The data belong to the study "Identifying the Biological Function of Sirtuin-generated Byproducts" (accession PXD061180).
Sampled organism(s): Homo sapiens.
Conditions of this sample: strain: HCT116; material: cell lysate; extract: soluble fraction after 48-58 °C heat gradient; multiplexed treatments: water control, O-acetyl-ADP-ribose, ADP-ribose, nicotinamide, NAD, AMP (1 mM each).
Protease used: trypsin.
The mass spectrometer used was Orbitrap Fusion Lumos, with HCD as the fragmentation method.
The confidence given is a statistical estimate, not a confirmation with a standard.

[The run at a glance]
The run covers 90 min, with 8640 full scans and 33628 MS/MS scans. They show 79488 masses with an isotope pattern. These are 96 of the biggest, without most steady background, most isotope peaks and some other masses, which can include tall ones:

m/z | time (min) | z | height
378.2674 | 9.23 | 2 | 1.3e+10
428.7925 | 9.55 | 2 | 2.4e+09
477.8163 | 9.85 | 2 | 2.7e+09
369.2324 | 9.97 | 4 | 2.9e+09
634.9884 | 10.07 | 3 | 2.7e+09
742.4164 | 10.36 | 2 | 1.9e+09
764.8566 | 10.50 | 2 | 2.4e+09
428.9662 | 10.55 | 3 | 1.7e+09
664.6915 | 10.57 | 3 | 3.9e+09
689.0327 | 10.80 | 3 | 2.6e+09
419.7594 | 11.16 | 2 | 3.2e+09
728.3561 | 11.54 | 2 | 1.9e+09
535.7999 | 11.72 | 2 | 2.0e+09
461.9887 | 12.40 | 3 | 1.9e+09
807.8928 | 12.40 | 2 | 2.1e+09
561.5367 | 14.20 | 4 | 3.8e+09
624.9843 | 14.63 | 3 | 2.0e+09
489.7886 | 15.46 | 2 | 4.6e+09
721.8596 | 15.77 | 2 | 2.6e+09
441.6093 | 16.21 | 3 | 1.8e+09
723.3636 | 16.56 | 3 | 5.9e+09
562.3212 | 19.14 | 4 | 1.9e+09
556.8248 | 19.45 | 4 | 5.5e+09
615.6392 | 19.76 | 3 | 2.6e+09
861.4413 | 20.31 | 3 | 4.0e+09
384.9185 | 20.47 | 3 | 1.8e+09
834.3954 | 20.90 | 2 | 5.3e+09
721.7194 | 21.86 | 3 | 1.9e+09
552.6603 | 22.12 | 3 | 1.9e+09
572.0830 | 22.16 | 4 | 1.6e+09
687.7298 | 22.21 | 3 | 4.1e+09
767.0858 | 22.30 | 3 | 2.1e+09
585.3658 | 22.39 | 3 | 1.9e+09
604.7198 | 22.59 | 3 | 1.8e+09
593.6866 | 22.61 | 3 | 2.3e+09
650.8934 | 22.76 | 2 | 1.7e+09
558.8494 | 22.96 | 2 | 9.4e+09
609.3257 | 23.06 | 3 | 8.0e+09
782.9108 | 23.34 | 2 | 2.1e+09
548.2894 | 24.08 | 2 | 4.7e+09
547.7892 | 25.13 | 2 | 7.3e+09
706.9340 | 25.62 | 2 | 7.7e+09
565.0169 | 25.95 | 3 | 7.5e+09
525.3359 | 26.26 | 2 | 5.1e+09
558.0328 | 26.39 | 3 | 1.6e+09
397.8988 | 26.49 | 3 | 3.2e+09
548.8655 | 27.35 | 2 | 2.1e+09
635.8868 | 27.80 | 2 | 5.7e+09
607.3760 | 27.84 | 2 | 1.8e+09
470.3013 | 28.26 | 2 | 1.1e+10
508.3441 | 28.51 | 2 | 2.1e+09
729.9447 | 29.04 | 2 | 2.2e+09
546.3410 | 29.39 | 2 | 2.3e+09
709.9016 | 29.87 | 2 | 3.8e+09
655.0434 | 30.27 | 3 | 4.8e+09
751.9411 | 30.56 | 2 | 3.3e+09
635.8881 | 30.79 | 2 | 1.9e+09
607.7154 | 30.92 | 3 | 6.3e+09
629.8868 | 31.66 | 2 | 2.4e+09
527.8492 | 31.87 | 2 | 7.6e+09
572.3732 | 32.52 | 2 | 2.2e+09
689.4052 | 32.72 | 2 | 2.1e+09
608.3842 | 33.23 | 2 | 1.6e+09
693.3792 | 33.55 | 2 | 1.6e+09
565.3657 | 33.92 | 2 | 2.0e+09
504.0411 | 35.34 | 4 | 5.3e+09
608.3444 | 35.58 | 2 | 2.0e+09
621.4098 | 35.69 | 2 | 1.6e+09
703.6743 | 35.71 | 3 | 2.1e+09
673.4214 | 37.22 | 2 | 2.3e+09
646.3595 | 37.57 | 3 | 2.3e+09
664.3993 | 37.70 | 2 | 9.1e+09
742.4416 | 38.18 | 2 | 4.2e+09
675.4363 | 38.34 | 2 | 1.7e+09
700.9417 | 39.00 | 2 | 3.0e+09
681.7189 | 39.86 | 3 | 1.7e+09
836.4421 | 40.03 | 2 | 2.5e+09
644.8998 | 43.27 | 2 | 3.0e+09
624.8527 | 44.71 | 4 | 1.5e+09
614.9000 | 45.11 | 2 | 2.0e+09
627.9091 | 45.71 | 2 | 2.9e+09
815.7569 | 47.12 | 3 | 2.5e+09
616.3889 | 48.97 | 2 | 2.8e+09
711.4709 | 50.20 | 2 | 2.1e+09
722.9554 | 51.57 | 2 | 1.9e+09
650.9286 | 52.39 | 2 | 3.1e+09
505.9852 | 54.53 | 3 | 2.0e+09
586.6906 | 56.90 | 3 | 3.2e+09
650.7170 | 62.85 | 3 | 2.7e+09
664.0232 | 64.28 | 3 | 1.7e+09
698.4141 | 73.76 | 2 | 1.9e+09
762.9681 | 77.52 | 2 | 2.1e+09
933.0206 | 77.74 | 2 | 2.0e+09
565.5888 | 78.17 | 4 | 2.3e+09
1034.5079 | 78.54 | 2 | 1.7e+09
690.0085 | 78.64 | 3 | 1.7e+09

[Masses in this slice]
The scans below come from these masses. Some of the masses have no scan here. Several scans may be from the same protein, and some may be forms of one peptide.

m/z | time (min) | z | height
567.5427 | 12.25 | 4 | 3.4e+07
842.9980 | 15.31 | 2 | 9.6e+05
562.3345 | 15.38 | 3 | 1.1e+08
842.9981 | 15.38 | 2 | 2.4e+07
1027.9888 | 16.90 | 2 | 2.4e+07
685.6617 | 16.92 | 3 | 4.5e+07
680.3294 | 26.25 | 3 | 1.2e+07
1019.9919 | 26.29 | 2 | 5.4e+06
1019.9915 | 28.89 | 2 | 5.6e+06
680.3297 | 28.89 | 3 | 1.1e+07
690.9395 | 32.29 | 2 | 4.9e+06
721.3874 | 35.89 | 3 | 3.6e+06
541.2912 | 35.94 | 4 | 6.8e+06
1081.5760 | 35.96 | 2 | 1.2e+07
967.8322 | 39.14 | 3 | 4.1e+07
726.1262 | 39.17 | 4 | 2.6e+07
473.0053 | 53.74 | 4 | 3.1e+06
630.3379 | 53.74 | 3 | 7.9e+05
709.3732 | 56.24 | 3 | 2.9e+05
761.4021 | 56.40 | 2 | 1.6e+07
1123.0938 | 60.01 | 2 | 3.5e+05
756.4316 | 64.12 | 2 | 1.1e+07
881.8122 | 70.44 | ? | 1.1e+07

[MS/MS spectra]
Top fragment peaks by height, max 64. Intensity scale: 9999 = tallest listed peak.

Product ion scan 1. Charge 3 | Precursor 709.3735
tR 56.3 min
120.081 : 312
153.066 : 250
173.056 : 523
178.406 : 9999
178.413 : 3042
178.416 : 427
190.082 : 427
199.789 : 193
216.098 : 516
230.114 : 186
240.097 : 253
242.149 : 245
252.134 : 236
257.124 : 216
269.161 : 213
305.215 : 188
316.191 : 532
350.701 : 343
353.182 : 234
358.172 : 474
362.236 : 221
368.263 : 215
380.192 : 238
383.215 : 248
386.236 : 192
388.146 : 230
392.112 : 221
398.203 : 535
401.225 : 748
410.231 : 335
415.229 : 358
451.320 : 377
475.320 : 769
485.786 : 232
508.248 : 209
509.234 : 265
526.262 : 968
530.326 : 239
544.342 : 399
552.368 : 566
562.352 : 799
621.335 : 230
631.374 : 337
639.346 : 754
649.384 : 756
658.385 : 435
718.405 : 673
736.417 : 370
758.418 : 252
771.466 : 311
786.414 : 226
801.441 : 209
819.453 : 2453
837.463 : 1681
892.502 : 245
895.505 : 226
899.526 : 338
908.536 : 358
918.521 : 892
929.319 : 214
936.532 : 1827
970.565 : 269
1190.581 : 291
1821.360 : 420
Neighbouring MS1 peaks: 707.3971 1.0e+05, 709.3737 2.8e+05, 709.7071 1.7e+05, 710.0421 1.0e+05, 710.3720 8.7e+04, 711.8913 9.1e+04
Best hit: [+304.2071]-GISSSTVPATQQLFSQGN
Probability correct: 90%
From: Aryl hydrocarbon receptor nuclear translocator (ARNT, P27540)
Matched peaks: [(819.45, "b6-H2O"), (936.53, "b7"), (837.46, "b6"), (526.26, "PATQQ internal"), (918.52, "b7-H2O"), (562.35, "b3"), (475.32, "b2"), (649.38, "b4"), (639.35, "PATQQL internal"), (718.41, "b5-H2O"), (398.20, "PATQ internal"), (173.06, "y2-NH3"), (358.17, "TQQ internal"), (190.08, "y2"), (544.34, "b3-H2O"), (736.42, "b5"), (908.54, "a7"), (631.37, "b4-H2O"), (120.08, "F immonium"), (1190.58, "y11"), (388.15, "y4-NH3"), (362.24, "b1"), (305.22, "tag ion")]

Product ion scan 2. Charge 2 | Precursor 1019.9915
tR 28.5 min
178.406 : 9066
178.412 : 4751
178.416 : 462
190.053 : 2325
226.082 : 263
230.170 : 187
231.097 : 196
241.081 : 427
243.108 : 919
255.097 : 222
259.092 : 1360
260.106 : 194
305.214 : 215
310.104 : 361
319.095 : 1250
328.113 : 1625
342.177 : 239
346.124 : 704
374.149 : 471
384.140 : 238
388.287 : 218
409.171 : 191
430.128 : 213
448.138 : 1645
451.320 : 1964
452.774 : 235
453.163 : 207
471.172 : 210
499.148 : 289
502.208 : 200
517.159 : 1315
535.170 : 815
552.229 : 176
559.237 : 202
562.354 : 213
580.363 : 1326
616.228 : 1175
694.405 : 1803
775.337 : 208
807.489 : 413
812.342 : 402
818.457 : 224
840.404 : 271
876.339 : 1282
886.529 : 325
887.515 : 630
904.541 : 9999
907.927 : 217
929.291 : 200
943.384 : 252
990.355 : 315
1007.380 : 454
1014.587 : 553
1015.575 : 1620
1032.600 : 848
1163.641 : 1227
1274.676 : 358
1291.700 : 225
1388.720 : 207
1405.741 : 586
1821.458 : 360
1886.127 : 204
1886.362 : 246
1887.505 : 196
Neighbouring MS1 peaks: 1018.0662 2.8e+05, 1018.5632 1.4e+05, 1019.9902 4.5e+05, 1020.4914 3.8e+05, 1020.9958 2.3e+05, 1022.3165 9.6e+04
Best hit: [+42.0106]-M[+15.9949]EESVNQMQPLNEK[+304.2071]
Probability correct: 99%
From: RNA-binding protein RO60 (RO60, P10155)
Matched peaks: [(904.54, "y5"), (190.05, "b1"), (451.32, "y1"), (694.41, "y3"), (448.14, "b3"), (328.11, "EES-H2O internal"), (1015.58, "y6-NH3"), (259.09, "EE internal"), (580.36, "y2"), (517.16, "b4-H2O"), (876.34, "b7"), (319.10, "b2"), (1163.64, "y7"), (616.23, "b5-H2O"), (243.11, "NQ internal"), (1032.60, "y6"), (535.17, "b4"), (346.12, "EES internal"), (887.52, "y5-NH3"), (1405.74, "y9"), (1014.59, "y6-H2O"), (374.15, "NQM internal"), (1007.38, "b8"), (241.08, "EE-H2O internal"), (807.49, "y4"), (812.34, "b7-CH4SO"), (1274.68, "y8-NH3"), (886.53, "y5-H2O"), (990.36, "b8-NH3"), (943.38, "b8-CH4SO"), (342.18, "VNQ internal"), (384.14, "b3-CH4SO"), (1291.70, "y8"), (255.10, "b2-CH4SO"), (305.21, "tag ion"), (562.35, "y2-H2O"), (430.13, "b3-H2O"), (471.17, "b4-CH4SO"), (1388.72, "y9-NH3"), (502.21, "NQMQ internal"), (231.10, "EE-CO internal"), (260.11, "QM internal")]

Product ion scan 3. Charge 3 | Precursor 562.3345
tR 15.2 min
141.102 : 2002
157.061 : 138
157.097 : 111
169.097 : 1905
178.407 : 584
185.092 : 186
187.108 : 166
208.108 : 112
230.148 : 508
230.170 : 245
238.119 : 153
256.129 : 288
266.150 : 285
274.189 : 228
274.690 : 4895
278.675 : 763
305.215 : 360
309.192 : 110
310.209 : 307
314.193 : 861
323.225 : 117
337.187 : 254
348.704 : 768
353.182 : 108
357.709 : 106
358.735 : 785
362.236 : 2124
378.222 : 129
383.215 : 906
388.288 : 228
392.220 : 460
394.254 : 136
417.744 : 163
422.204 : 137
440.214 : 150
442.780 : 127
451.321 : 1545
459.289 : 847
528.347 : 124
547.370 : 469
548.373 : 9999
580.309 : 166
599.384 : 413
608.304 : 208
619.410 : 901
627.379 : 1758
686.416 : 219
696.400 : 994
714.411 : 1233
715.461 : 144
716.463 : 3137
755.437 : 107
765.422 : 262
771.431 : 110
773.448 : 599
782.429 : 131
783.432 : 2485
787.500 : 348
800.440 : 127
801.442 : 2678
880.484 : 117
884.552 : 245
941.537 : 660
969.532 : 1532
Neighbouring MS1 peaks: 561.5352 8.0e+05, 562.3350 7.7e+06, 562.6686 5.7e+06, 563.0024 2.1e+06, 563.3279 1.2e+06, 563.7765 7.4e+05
Best hit: [+304.2071]-GPPASSPAPAPK[+304.2071]
Probability correct: 99%
From: Zyxin (ZYX, Q15942)
Matched peaks: [(548.37, "y2"), (274.69, "y2 2+"), (716.46, "y4"), (801.44, "b6"), (783.43, "b6-H2O"), (362.24, "b1"), (141.10, "PA-CO internal"), (169.10, "PA internal"), (627.38, "b4"), (451.32, "y1"), (969.53, "b8"), (714.41, "b5"), (696.40, "b5-H2O"), (619.41, "y3"), (459.29, "b2"), (358.74, "y4 2+"), (941.54, "a8"), (773.45, "a6"), (599.38, "a4"), (305.22, "tag ion"), (787.50, "y5"), (310.21, "y3 2+"), (256.13, "PAS internal"), (266.15, "PPA internal"), (337.19, "PAPA internal"), (884.55, "y6"), (686.42, "a5"), (185.09, "SP internal"), (238.12, "PAS-H2O internal"), (440.21, "PPASS internal"), (394.25, "y5 2+"), (442.78, "y6 2+"), (528.35, "a3"), (880.48, "b7-H2O"), (157.10, "SP-CO internal"), (353.18, "PPAS internal")]

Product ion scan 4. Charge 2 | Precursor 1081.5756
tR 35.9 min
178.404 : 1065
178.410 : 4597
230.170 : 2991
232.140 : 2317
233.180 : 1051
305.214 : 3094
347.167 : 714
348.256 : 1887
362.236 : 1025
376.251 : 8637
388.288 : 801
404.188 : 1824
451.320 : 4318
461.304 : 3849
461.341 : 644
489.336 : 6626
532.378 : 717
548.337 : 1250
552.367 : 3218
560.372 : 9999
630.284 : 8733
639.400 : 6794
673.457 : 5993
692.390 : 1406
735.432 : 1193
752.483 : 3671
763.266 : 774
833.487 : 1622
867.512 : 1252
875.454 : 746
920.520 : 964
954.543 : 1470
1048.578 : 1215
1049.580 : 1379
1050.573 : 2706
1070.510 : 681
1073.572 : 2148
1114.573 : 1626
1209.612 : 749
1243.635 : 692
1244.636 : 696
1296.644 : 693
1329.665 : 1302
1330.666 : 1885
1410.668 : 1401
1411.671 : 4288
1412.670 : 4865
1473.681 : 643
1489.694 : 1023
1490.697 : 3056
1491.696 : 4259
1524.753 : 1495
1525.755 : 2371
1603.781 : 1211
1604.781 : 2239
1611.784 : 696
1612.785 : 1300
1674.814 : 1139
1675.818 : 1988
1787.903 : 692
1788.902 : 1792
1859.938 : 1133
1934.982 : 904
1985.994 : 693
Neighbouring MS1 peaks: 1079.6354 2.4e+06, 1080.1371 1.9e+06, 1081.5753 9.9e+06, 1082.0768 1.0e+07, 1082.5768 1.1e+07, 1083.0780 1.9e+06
Best hit: [+304.2071]-ALAIC[+57.0215]SQC[+57.0215]SDISTK[+304.2071]
Probability correct: 99%
From: RNA-binding protein RO60 (RO60, P10155)
Matched peaks: [(560.37, "b3"), (376.25, "b1"), (639.40, "y3"), (489.34, "b2"), (673.46, "b4"), (451.32, "y1"), (752.48, "y4"), (552.37, "y2"), (305.21, "tag ion"), (348.26, "a1"), (1330.67, "y9 isotope"), (1114.57, "y7"), (833.49, "b5"), (954.54, "y6"), (1410.67, "b10"), (1049.58, "b7 isotope"), (1329.67, "y9"), (867.51, "y5"), (1048.58, "b7"), (1489.69, "y10"), (920.52, "b6"), (532.38, "a3"), (461.34, "a2")]

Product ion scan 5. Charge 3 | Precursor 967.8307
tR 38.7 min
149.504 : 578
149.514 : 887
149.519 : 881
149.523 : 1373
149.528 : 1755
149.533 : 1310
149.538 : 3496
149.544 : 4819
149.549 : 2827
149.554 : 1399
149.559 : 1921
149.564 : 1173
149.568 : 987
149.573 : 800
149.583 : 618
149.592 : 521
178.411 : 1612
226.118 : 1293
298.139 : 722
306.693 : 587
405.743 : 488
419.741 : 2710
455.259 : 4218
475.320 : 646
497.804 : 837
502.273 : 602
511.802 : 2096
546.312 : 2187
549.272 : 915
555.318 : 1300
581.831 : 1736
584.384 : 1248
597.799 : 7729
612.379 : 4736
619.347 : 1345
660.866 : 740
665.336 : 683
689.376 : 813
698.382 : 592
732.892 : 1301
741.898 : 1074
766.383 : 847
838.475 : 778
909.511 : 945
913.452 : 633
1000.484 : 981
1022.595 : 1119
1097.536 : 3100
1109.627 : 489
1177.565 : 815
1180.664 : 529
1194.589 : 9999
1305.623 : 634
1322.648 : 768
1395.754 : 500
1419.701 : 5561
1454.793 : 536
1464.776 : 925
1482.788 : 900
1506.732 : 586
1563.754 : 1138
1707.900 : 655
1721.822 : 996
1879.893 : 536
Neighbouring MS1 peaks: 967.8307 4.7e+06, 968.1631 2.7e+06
Best hit: [+304.2071]-LGHPEALSAGTGSPQPPSFTYAQQR
Probability correct: 99%
From: Zyxin (ZYX, Q15942)
Matched peaks: [(1194.59, "y10"), (597.80, "y10 2+"), (1419.70, "y12"), (612.38, "b3"), (455.26, "b6 2+"), (1097.54, "y9"), (419.74, "b5 2+"), (546.31, "b8-H2O 2+"), (511.80, "b7 2+"), (581.83, "b9-H2O 2+"), (619.35, "b10 2+"), (732.89, "b13-H2O 2+"), (555.32, "b8 2+"), (226.12, "PQ internal"), (584.38, "a3"), (1563.75, "y14"), (1022.60, "b7"), (741.90, "b13 2+"), (1721.82, "y16"), (1000.48, "y8"), (909.51, "b6"), (1464.78, "b13-H2O"), (549.27, "y9 2+"), (1482.79, "b13"), (766.38, "y6"), (1177.57, "y10-NH3"), (689.38, "b12-H2O 2+"), (838.48, "b5"), (1322.65, "y11"), (660.87, "b11-H2O 2+"), (298.14, "PEA internal"), (665.34, "y5"), (1707.90, "b15"), (475.32, "b2"), (1305.62, "y11-NH3"), (913.45, "y7"), (502.27, "y4"), (698.38, "b12 2+"), (306.69, "b3 2+"), (1506.73, "y13"), (1879.89, "y18"), (1454.79, "a13"), (1180.66, "b9"), (1395.75, "b12"), (1109.63, "b8")]

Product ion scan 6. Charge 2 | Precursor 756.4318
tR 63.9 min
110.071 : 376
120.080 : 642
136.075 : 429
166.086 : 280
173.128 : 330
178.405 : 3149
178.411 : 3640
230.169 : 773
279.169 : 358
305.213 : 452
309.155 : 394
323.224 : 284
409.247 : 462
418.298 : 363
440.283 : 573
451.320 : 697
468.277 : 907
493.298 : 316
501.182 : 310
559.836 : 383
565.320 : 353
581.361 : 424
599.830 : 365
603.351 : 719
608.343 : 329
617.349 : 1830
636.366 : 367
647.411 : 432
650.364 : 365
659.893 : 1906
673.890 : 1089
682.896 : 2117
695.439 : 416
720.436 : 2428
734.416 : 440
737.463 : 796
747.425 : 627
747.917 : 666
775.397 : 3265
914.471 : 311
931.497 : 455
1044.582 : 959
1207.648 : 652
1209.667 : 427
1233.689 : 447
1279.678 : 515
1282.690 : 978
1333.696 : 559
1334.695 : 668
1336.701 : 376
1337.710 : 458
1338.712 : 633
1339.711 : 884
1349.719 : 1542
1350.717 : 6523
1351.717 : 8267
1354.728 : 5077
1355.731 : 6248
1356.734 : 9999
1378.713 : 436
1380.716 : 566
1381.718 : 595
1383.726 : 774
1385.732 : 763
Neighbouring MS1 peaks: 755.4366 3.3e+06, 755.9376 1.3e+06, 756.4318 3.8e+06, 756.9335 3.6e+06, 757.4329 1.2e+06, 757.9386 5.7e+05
Best hit: [+304.2071]-YLRPPNTSLF
Probability correct: 98%
From: Serine/arginine-rich splicing factor 10 (SRSF10, O75494)
Matched peaks: [(775.40, "y7"), (720.44, "b3-NH3"), (617.35, "b8 2+"), (673.89, "b9 2+"), (1044.58, "y9"), (468.28, "b1"), (737.46, "b3"), (747.92, "precursor-NH3 2+"), (120.08, "F immonium"), (747.43, "precursor-H2O 2+"), (440.28, "a1"), (931.50, "y8"), (305.21, "tag ion"), (1233.69, "b8"), (136.08, "Y immonium"), (581.36, "b2"), (309.16, "PPN internal"), (279.17, "y2"), (565.32, "b7-NH3 2+"), (608.34, "b8-H2O 2+"), (914.47, "y8-NH3"), (166.09, "y1")]

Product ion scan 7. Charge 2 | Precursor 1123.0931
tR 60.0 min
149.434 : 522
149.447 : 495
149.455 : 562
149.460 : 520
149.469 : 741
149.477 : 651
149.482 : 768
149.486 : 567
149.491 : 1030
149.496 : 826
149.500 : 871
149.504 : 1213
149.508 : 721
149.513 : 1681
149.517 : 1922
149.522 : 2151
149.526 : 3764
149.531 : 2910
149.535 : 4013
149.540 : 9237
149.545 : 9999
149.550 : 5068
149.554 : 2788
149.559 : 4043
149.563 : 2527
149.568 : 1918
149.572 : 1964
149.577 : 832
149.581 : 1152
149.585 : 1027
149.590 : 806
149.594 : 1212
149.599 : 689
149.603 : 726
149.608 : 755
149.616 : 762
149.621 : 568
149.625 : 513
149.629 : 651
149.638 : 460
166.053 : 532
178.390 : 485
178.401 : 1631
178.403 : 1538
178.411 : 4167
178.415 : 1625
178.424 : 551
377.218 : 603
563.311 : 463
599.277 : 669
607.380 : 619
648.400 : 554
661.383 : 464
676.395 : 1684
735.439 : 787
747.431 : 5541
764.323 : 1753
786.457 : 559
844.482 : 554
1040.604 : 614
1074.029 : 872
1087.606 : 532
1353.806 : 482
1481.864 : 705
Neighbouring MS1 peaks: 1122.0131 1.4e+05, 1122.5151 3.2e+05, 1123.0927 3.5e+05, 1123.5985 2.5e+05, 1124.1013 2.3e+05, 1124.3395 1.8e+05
Best hit: [+304.2071]-NSGLAPPVTIVQPSASAGQM[+15.9949]
Probability correct: 65%
Other possibilities: anything else (35%)
From: Aryl hydrocarbon receptor nuclear translocator (ARNT, P27540), if the peptide is right
Matched peaks: [(747.43, "b5"), (764.32, "y8"), (676.40, "b4"), (1481.86, "b12"), (1040.60, "b8"), (844.48, "b6"), (648.40, "a4"), (166.05, "y1"), (1353.81, "b11"), (563.31, "b3")]

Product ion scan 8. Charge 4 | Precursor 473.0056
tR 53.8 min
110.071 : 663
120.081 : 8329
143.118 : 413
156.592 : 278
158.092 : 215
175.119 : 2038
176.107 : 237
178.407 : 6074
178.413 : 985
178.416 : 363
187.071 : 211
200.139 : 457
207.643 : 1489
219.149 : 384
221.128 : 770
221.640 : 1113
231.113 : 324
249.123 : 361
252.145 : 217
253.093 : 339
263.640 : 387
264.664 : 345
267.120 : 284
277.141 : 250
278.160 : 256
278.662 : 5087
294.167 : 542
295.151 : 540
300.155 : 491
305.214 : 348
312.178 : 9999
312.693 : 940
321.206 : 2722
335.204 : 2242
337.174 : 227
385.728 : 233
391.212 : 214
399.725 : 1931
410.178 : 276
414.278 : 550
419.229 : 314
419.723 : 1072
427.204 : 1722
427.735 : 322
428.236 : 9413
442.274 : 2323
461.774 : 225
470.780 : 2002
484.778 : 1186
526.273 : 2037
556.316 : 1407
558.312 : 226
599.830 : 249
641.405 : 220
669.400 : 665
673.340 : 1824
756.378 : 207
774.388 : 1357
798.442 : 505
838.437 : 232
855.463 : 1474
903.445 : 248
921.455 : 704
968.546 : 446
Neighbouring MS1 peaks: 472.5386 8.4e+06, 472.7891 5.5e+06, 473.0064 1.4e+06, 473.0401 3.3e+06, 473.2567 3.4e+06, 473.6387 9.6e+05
Best hit: [+304.2071]-HNIEGIFTFVDHR
Probability correct: 99%
From: Aryl hydrocarbon receptor nuclear translocator (ARNT, P27540)
Matched peaks: [(312.18, "y2"), (428.24, "b5 2+"), (120.08, "F immonium"), (278.66, "b2 2+"), (442.27, "b1"), (335.20, "b3 2+"), (175.12, "y1"), (526.27, "y4"), (399.73, "b4 2+"), (673.34, "y5"), (427.20, "y3"), (855.46, "b5"), (556.32, "b2"), (774.39, "y6"), (484.78, "b6 2+"), (221.64, "b1 2+"), (419.72, "b5-NH3 2+"), (221.13, "FT-CO internal"), (921.46, "y7"), (669.40, "b3"), (110.07, "H immonium"), (414.28, "a1"), (294.17, "y2-H2O"), (295.15, "y2-NH3"), (798.44, "b4"), (300.16, "IEG internal"), (968.55, "b6"), (263.64, "y4 2+"), (249.12, "FT internal"), (305.21, "tag ion"), (253.09, "DH internal"), (231.11, "FT-H2O internal"), (419.23, "b5-H2O 2+"), (156.59, "y2 2+"), (410.18, "y3-NH3"), (599.83, "b8-H2O 2+"), (903.45, "y7-H2O"), (838.44, "b5-NH3"), (337.17, "y5 2+"), (558.31, "b7 2+"), (641.41, "a3"), (158.09, "y1-NH3"), (391.21, "b4-NH3 2+"), (187.07, "EG internal"), (756.38, "y6-H2O")]

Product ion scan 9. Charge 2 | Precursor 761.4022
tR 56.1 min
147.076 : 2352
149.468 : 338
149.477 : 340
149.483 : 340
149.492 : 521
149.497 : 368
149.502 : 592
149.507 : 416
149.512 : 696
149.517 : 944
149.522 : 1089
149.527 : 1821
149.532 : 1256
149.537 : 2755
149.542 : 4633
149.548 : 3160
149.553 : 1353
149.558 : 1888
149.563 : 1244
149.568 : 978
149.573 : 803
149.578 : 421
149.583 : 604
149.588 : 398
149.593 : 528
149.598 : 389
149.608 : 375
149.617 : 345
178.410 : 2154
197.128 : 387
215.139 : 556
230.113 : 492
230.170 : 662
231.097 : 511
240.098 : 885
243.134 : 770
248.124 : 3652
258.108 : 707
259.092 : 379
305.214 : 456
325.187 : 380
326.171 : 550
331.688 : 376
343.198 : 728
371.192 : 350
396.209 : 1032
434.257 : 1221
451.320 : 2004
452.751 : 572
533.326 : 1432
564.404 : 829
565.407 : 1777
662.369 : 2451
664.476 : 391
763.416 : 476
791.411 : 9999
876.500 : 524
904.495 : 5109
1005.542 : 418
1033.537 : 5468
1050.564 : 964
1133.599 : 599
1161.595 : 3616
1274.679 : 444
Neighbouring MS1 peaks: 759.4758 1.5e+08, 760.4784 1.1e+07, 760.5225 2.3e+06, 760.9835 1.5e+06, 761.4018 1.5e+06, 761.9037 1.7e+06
Best hit: [+304.2071]-EVEELEQLTQ
Probability correct: 99%
From: Zyxin (ZYX, Q15942)
Matched peaks: [(791.41, "b4"), (1033.54, "b6"), (904.50, "b5"), (248.12, "y2"), (1161.60, "b7"), (662.37, "b3"), (147.08, "y1"), (533.33, "b2"), (434.26, "b1"), (240.10, "EQ-H2O internal"), (243.13, "EL internal"), (343.20, "y3-H2O"), (258.11, "EQ internal"), (1133.60, "a7"), (215.14, "LT internal"), (876.50, "a5"), (231.10, "y2-NH3"), (230.11, "y2-H2O"), (763.42, "a4"), (305.21, "tag ion"), (1274.68, "b8"), (1005.54, "a6"), (197.13, "LT-H2O internal"), (259.09, "EE internal"), (371.19, "LEQ internal")]

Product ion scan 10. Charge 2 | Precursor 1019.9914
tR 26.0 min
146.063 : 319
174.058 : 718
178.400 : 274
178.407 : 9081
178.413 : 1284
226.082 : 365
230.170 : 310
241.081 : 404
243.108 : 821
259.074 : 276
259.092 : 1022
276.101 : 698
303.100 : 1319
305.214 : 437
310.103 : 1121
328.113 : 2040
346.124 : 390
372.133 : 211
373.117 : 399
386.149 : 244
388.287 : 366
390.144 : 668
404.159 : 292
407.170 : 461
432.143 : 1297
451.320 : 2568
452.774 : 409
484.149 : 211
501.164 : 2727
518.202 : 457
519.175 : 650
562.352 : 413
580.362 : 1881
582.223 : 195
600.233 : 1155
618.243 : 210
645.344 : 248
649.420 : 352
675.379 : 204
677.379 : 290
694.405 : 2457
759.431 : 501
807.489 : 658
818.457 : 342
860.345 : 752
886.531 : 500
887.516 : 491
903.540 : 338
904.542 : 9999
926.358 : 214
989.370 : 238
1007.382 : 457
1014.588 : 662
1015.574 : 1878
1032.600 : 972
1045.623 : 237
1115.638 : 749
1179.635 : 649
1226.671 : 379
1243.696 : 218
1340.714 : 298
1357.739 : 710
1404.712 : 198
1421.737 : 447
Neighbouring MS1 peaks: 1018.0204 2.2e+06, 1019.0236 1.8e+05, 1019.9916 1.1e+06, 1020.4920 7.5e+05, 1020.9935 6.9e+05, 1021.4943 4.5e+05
The same precursor as scan 2, but 3 min earlier. A modification may sit on another residue here, which would move the fragments between the two sites. Recurring here: that scan's b8, y1, y2, y3, y4, y5 and y6.
Best hit: [+42.0106]-MEESVNQM[+15.9949]QPLNEK[+304.2071]
Probability correct: 99%
From: RNA-binding protein RO60 (RO60, P10155)
Matched peaks: [(904.54, "y5"), (501.16, "b4-H2O"), (451.32, "y1"), (694.41, "y3"), (328.11, "EES-H2O internal"), (580.36, "y2"), (1015.57, "y6-NH3"), (303.10, "b2"), (432.14, "b3"), (600.23, "b5-H2O"), (259.09, "EE internal"), (1032.60, "y6"), (243.11, "NQ internal"), (860.35, "b7"), (1115.64, "y7-CH4SO"), (174.06, "b1"), (1357.74, "y9-CH4SO"), (276.10, "QM[+15.9949] internal"), (390.14, "NQM[+15.9949] internal"), (1014.59, "y6-H2O"), (807.49, "y4"), (519.18, "b4"), (1179.64, "y7"), (886.53, "y5-H2O"), (887.52, "y5-NH3"), (518.20, "NQM[+15.9949]Q internal"), (1007.38, "b8"), (1421.74, "y9"), (305.21, "tag ion"), (562.35, "y2-H2O"), (241.08, "EE-H2O internal"), (346.12, "EES internal"), (146.06, "a1"), (404.16, "QM[+15.9949]Q internal"), (677.38, "y3-NH3"), (645.34, "y8-H2O 2+"), (989.37, "b8-H2O"), (1243.70, "y8-CH4SO"), (618.24, "b5"), (1404.71, "y9-NH3")]

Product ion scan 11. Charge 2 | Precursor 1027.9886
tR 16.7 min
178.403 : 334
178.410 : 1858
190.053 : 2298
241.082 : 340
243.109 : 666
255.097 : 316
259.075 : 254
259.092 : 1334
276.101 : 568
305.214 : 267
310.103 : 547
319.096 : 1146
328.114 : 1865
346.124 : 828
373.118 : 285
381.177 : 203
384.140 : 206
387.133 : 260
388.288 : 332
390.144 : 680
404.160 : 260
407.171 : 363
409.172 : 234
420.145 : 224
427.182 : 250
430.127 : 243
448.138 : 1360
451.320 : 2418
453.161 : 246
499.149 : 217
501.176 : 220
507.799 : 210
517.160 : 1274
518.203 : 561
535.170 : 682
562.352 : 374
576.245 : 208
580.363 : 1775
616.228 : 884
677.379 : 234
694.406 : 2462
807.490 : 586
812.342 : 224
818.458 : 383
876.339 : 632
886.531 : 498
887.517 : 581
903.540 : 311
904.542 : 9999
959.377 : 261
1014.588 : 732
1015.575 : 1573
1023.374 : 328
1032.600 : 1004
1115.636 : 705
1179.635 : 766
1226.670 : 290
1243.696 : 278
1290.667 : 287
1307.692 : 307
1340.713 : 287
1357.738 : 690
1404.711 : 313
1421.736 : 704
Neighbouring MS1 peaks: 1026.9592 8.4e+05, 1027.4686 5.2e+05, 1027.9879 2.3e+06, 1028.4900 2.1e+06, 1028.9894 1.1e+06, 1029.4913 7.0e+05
Against scan 2, the neutral mass is about 15.99 Da heavier. Recurring here: that scan's b4, b7, y1, y2, y3, y4, y5 and y6. Shifted by that mass: that scan's b8 to 1023.37, y7 to 1179.64, y8 to 1307.69, y9 to 1421.74.
Best hit: [+42.0106]-M[+15.9949]EESVNQM[+15.9949]QPLNEK[+304.2071]
Probability correct: 99%
From: RNA-binding protein RO60 (RO60, P10155)
Matched peaks: [(904.54, "y5"), (694.41, "y3"), (451.32, "y1"), (190.05, "b1"), (328.11, "EES-H2O internal"), (580.36, "y2"), (1015.58, "y6-NH3"), (448.14, "b3"), (259.09, "EE internal"), (517.16, "b4-H2O"), (319.10, "b2"), (1032.60, "y6"), (616.23, "b5-H2O"), (346.12, "EES internal"), (1179.64, "y7"), (1014.59, "y6-H2O"), (1115.64, "y7-CH4SO"), (1421.74, "y9"), (1357.74, "y9-CH4SO"), (535.17, "b4"), (390.14, "NQM[+15.9949] internal"), (243.11, "NQ internal"), (876.34, "b7"), (807.49, "y4"), (887.52, "y5-NH3"), (276.10, "QM[+15.9949] internal"), (518.20, "NQM[+15.9949]Q internal"), (886.53, "y5-H2O"), (562.35, "y2-H2O"), (241.08, "EE-H2O internal"), (1023.37, "b8"), (255.10, "b2-CH4SO"), (1404.71, "y9-NH3"), (1307.69, "y8"), (1290.67, "y8-NH3"), (1243.70, "y8-CH4SO"), (305.21, "tag ion"), (959.38, "b8-CH4SO"), (404.16, "QM[+15.9949]Q internal"), (430.13, "b3-H2O"), (677.38, "y3-NH3"), (812.34, "b7-CH4SO"), (420.15, "a3"), (384.14, "b3-CH4SO")]

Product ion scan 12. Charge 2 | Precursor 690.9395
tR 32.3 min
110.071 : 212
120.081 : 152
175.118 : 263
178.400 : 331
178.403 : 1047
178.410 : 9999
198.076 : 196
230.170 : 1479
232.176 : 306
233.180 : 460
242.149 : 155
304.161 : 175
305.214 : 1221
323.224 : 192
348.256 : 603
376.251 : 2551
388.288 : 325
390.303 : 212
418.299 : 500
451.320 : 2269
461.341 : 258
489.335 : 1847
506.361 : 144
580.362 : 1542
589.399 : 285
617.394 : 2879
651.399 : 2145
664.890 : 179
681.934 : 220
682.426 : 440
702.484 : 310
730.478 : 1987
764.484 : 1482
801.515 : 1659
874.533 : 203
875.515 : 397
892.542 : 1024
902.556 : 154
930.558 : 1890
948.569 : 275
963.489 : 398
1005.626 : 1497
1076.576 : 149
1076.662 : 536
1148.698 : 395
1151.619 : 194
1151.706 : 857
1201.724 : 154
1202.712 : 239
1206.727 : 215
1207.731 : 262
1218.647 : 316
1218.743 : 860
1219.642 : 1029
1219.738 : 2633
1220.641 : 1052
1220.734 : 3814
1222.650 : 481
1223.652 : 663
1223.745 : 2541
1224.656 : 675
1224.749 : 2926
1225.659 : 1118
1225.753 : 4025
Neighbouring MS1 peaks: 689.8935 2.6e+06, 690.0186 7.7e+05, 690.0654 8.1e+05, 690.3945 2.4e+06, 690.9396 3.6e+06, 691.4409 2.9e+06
Best hit: [+304.2071]-LAQLAEK[+304.2071]
Probability correct: 99%
From: Receptor-type tyrosine-protein phosphatase zeta (PTPRZ1, P23471)
Matched peaks: [(617.39, "b3"), (451.32, "y1"), (651.40, "y3"), (730.48, "b4"), (930.56, "b6"), (489.34, "b2"), (801.52, "b5"), (580.36, "y2"), (764.48, "y4"), (305.21, "tag ion"), (892.54, "y5"), (418.30, "b1"), (682.43, "precursor-NH3 2+"), (875.52, "y5-NH3"), (702.48, "a4"), (589.40, "a3"), (461.34, "a2"), (681.93, "precursor-H2O 2+"), (390.30, "a1"), (874.53, "y5-H2O")]

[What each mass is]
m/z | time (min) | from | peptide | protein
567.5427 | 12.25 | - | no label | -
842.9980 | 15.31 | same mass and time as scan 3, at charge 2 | [+304.2071]-GPPASSPAPAPK[+304.2071] | ZYX
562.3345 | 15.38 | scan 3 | [+304.2071]-GPPASSPAPAPK[+304.2071] | ZYX
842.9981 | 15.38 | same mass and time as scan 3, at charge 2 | [+304.2071]-GPPASSPAPAPK[+304.2071] | ZYX
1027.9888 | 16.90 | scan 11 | [+42.0106]-M[+15.9949]EESVNQM[+15.9949]QPLNEK[+304.2071] | RO60
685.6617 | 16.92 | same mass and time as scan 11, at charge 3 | [+42.0106]-M[+15.9949]EESVNQM[+15.9949]QPLNEK[+304.2071] | RO60
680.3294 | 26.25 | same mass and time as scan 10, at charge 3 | [+42.0106]-MEESVNQM[+15.9949]QPLNEK[+304.2071] | RO60
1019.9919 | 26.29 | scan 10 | [+42.0106]-MEESVNQM[+15.9949]QPLNEK[+304.2071] | RO60
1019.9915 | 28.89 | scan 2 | [+42.0106]-M[+15.9949]EESVNQMQPLNEK[+304.2071] | RO60
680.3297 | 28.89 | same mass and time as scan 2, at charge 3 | [+42.0106]-M[+15.9949]EESVNQMQPLNEK[+304.2071] | RO60
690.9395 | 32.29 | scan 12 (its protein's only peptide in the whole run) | [+304.2071]-LAQLAEK[+304.2071] | PTPRZ1 (rests on one peptide)
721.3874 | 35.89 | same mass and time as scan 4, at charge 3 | [+304.2071]-ALAIC[+57.0215]SQC[+57.0215]SDISTK[+304.2071] | RO60
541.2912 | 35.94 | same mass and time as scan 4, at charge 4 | [+304.2071]-ALAIC[+57.0215]SQC[+57.0215]SDISTK[+304.2071] | RO60
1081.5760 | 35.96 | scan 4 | [+304.2071]-ALAIC[+57.0215]SQC[+57.0215]SDISTK[+304.2071] | RO60
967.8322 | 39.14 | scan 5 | [+304.2071]-LGHPEALSAGTGSPQPPSFTYAQQR | ZYX
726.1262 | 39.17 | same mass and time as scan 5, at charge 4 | [+304.2071]-LGHPEALSAGTGSPQPPSFTYAQQR | ZYX
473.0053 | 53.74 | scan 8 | [+304.2071]-HNIEGIFTFVDHR | ARNT
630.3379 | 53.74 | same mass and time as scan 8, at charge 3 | [+304.2071]-HNIEGIFTFVDHR | ARNT
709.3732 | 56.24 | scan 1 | [+304.2071]-GISSSTVPATQQLFSQGN | ARNT
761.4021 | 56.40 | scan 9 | [+304.2071]-EVEELEQLTQ | ZYX
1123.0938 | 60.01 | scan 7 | [+304.2071]-NSGLAPPVTIVQPSASAGQM[+15.9949] (uncertain) | ARNT, if the peptide is right
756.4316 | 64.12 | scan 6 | [+304.2071]-YLRPPNTSLF | SRSF10
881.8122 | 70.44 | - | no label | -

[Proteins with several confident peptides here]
- Scans 1 and 8: 2 peptides of Aryl hydrocarbon receptor nuclear translocator (ARNT, P27540). These scans cover residues 367-379 and 571-588 of its 789 residues. Scan 7 may belong here too.
- Scans 2, 4, 10 and 11: 2 peptides of RNA-binding protein RO60 (RO60, P10155). These scans cover residues 1-14 and 95-108 of its 538 residues.
- Scans 3, 5 and 9: 3 peptides of Zyxin (ZYX, Q15942). These scans cover residues 254-265, 296-320 and 355-364 of its 572 residues.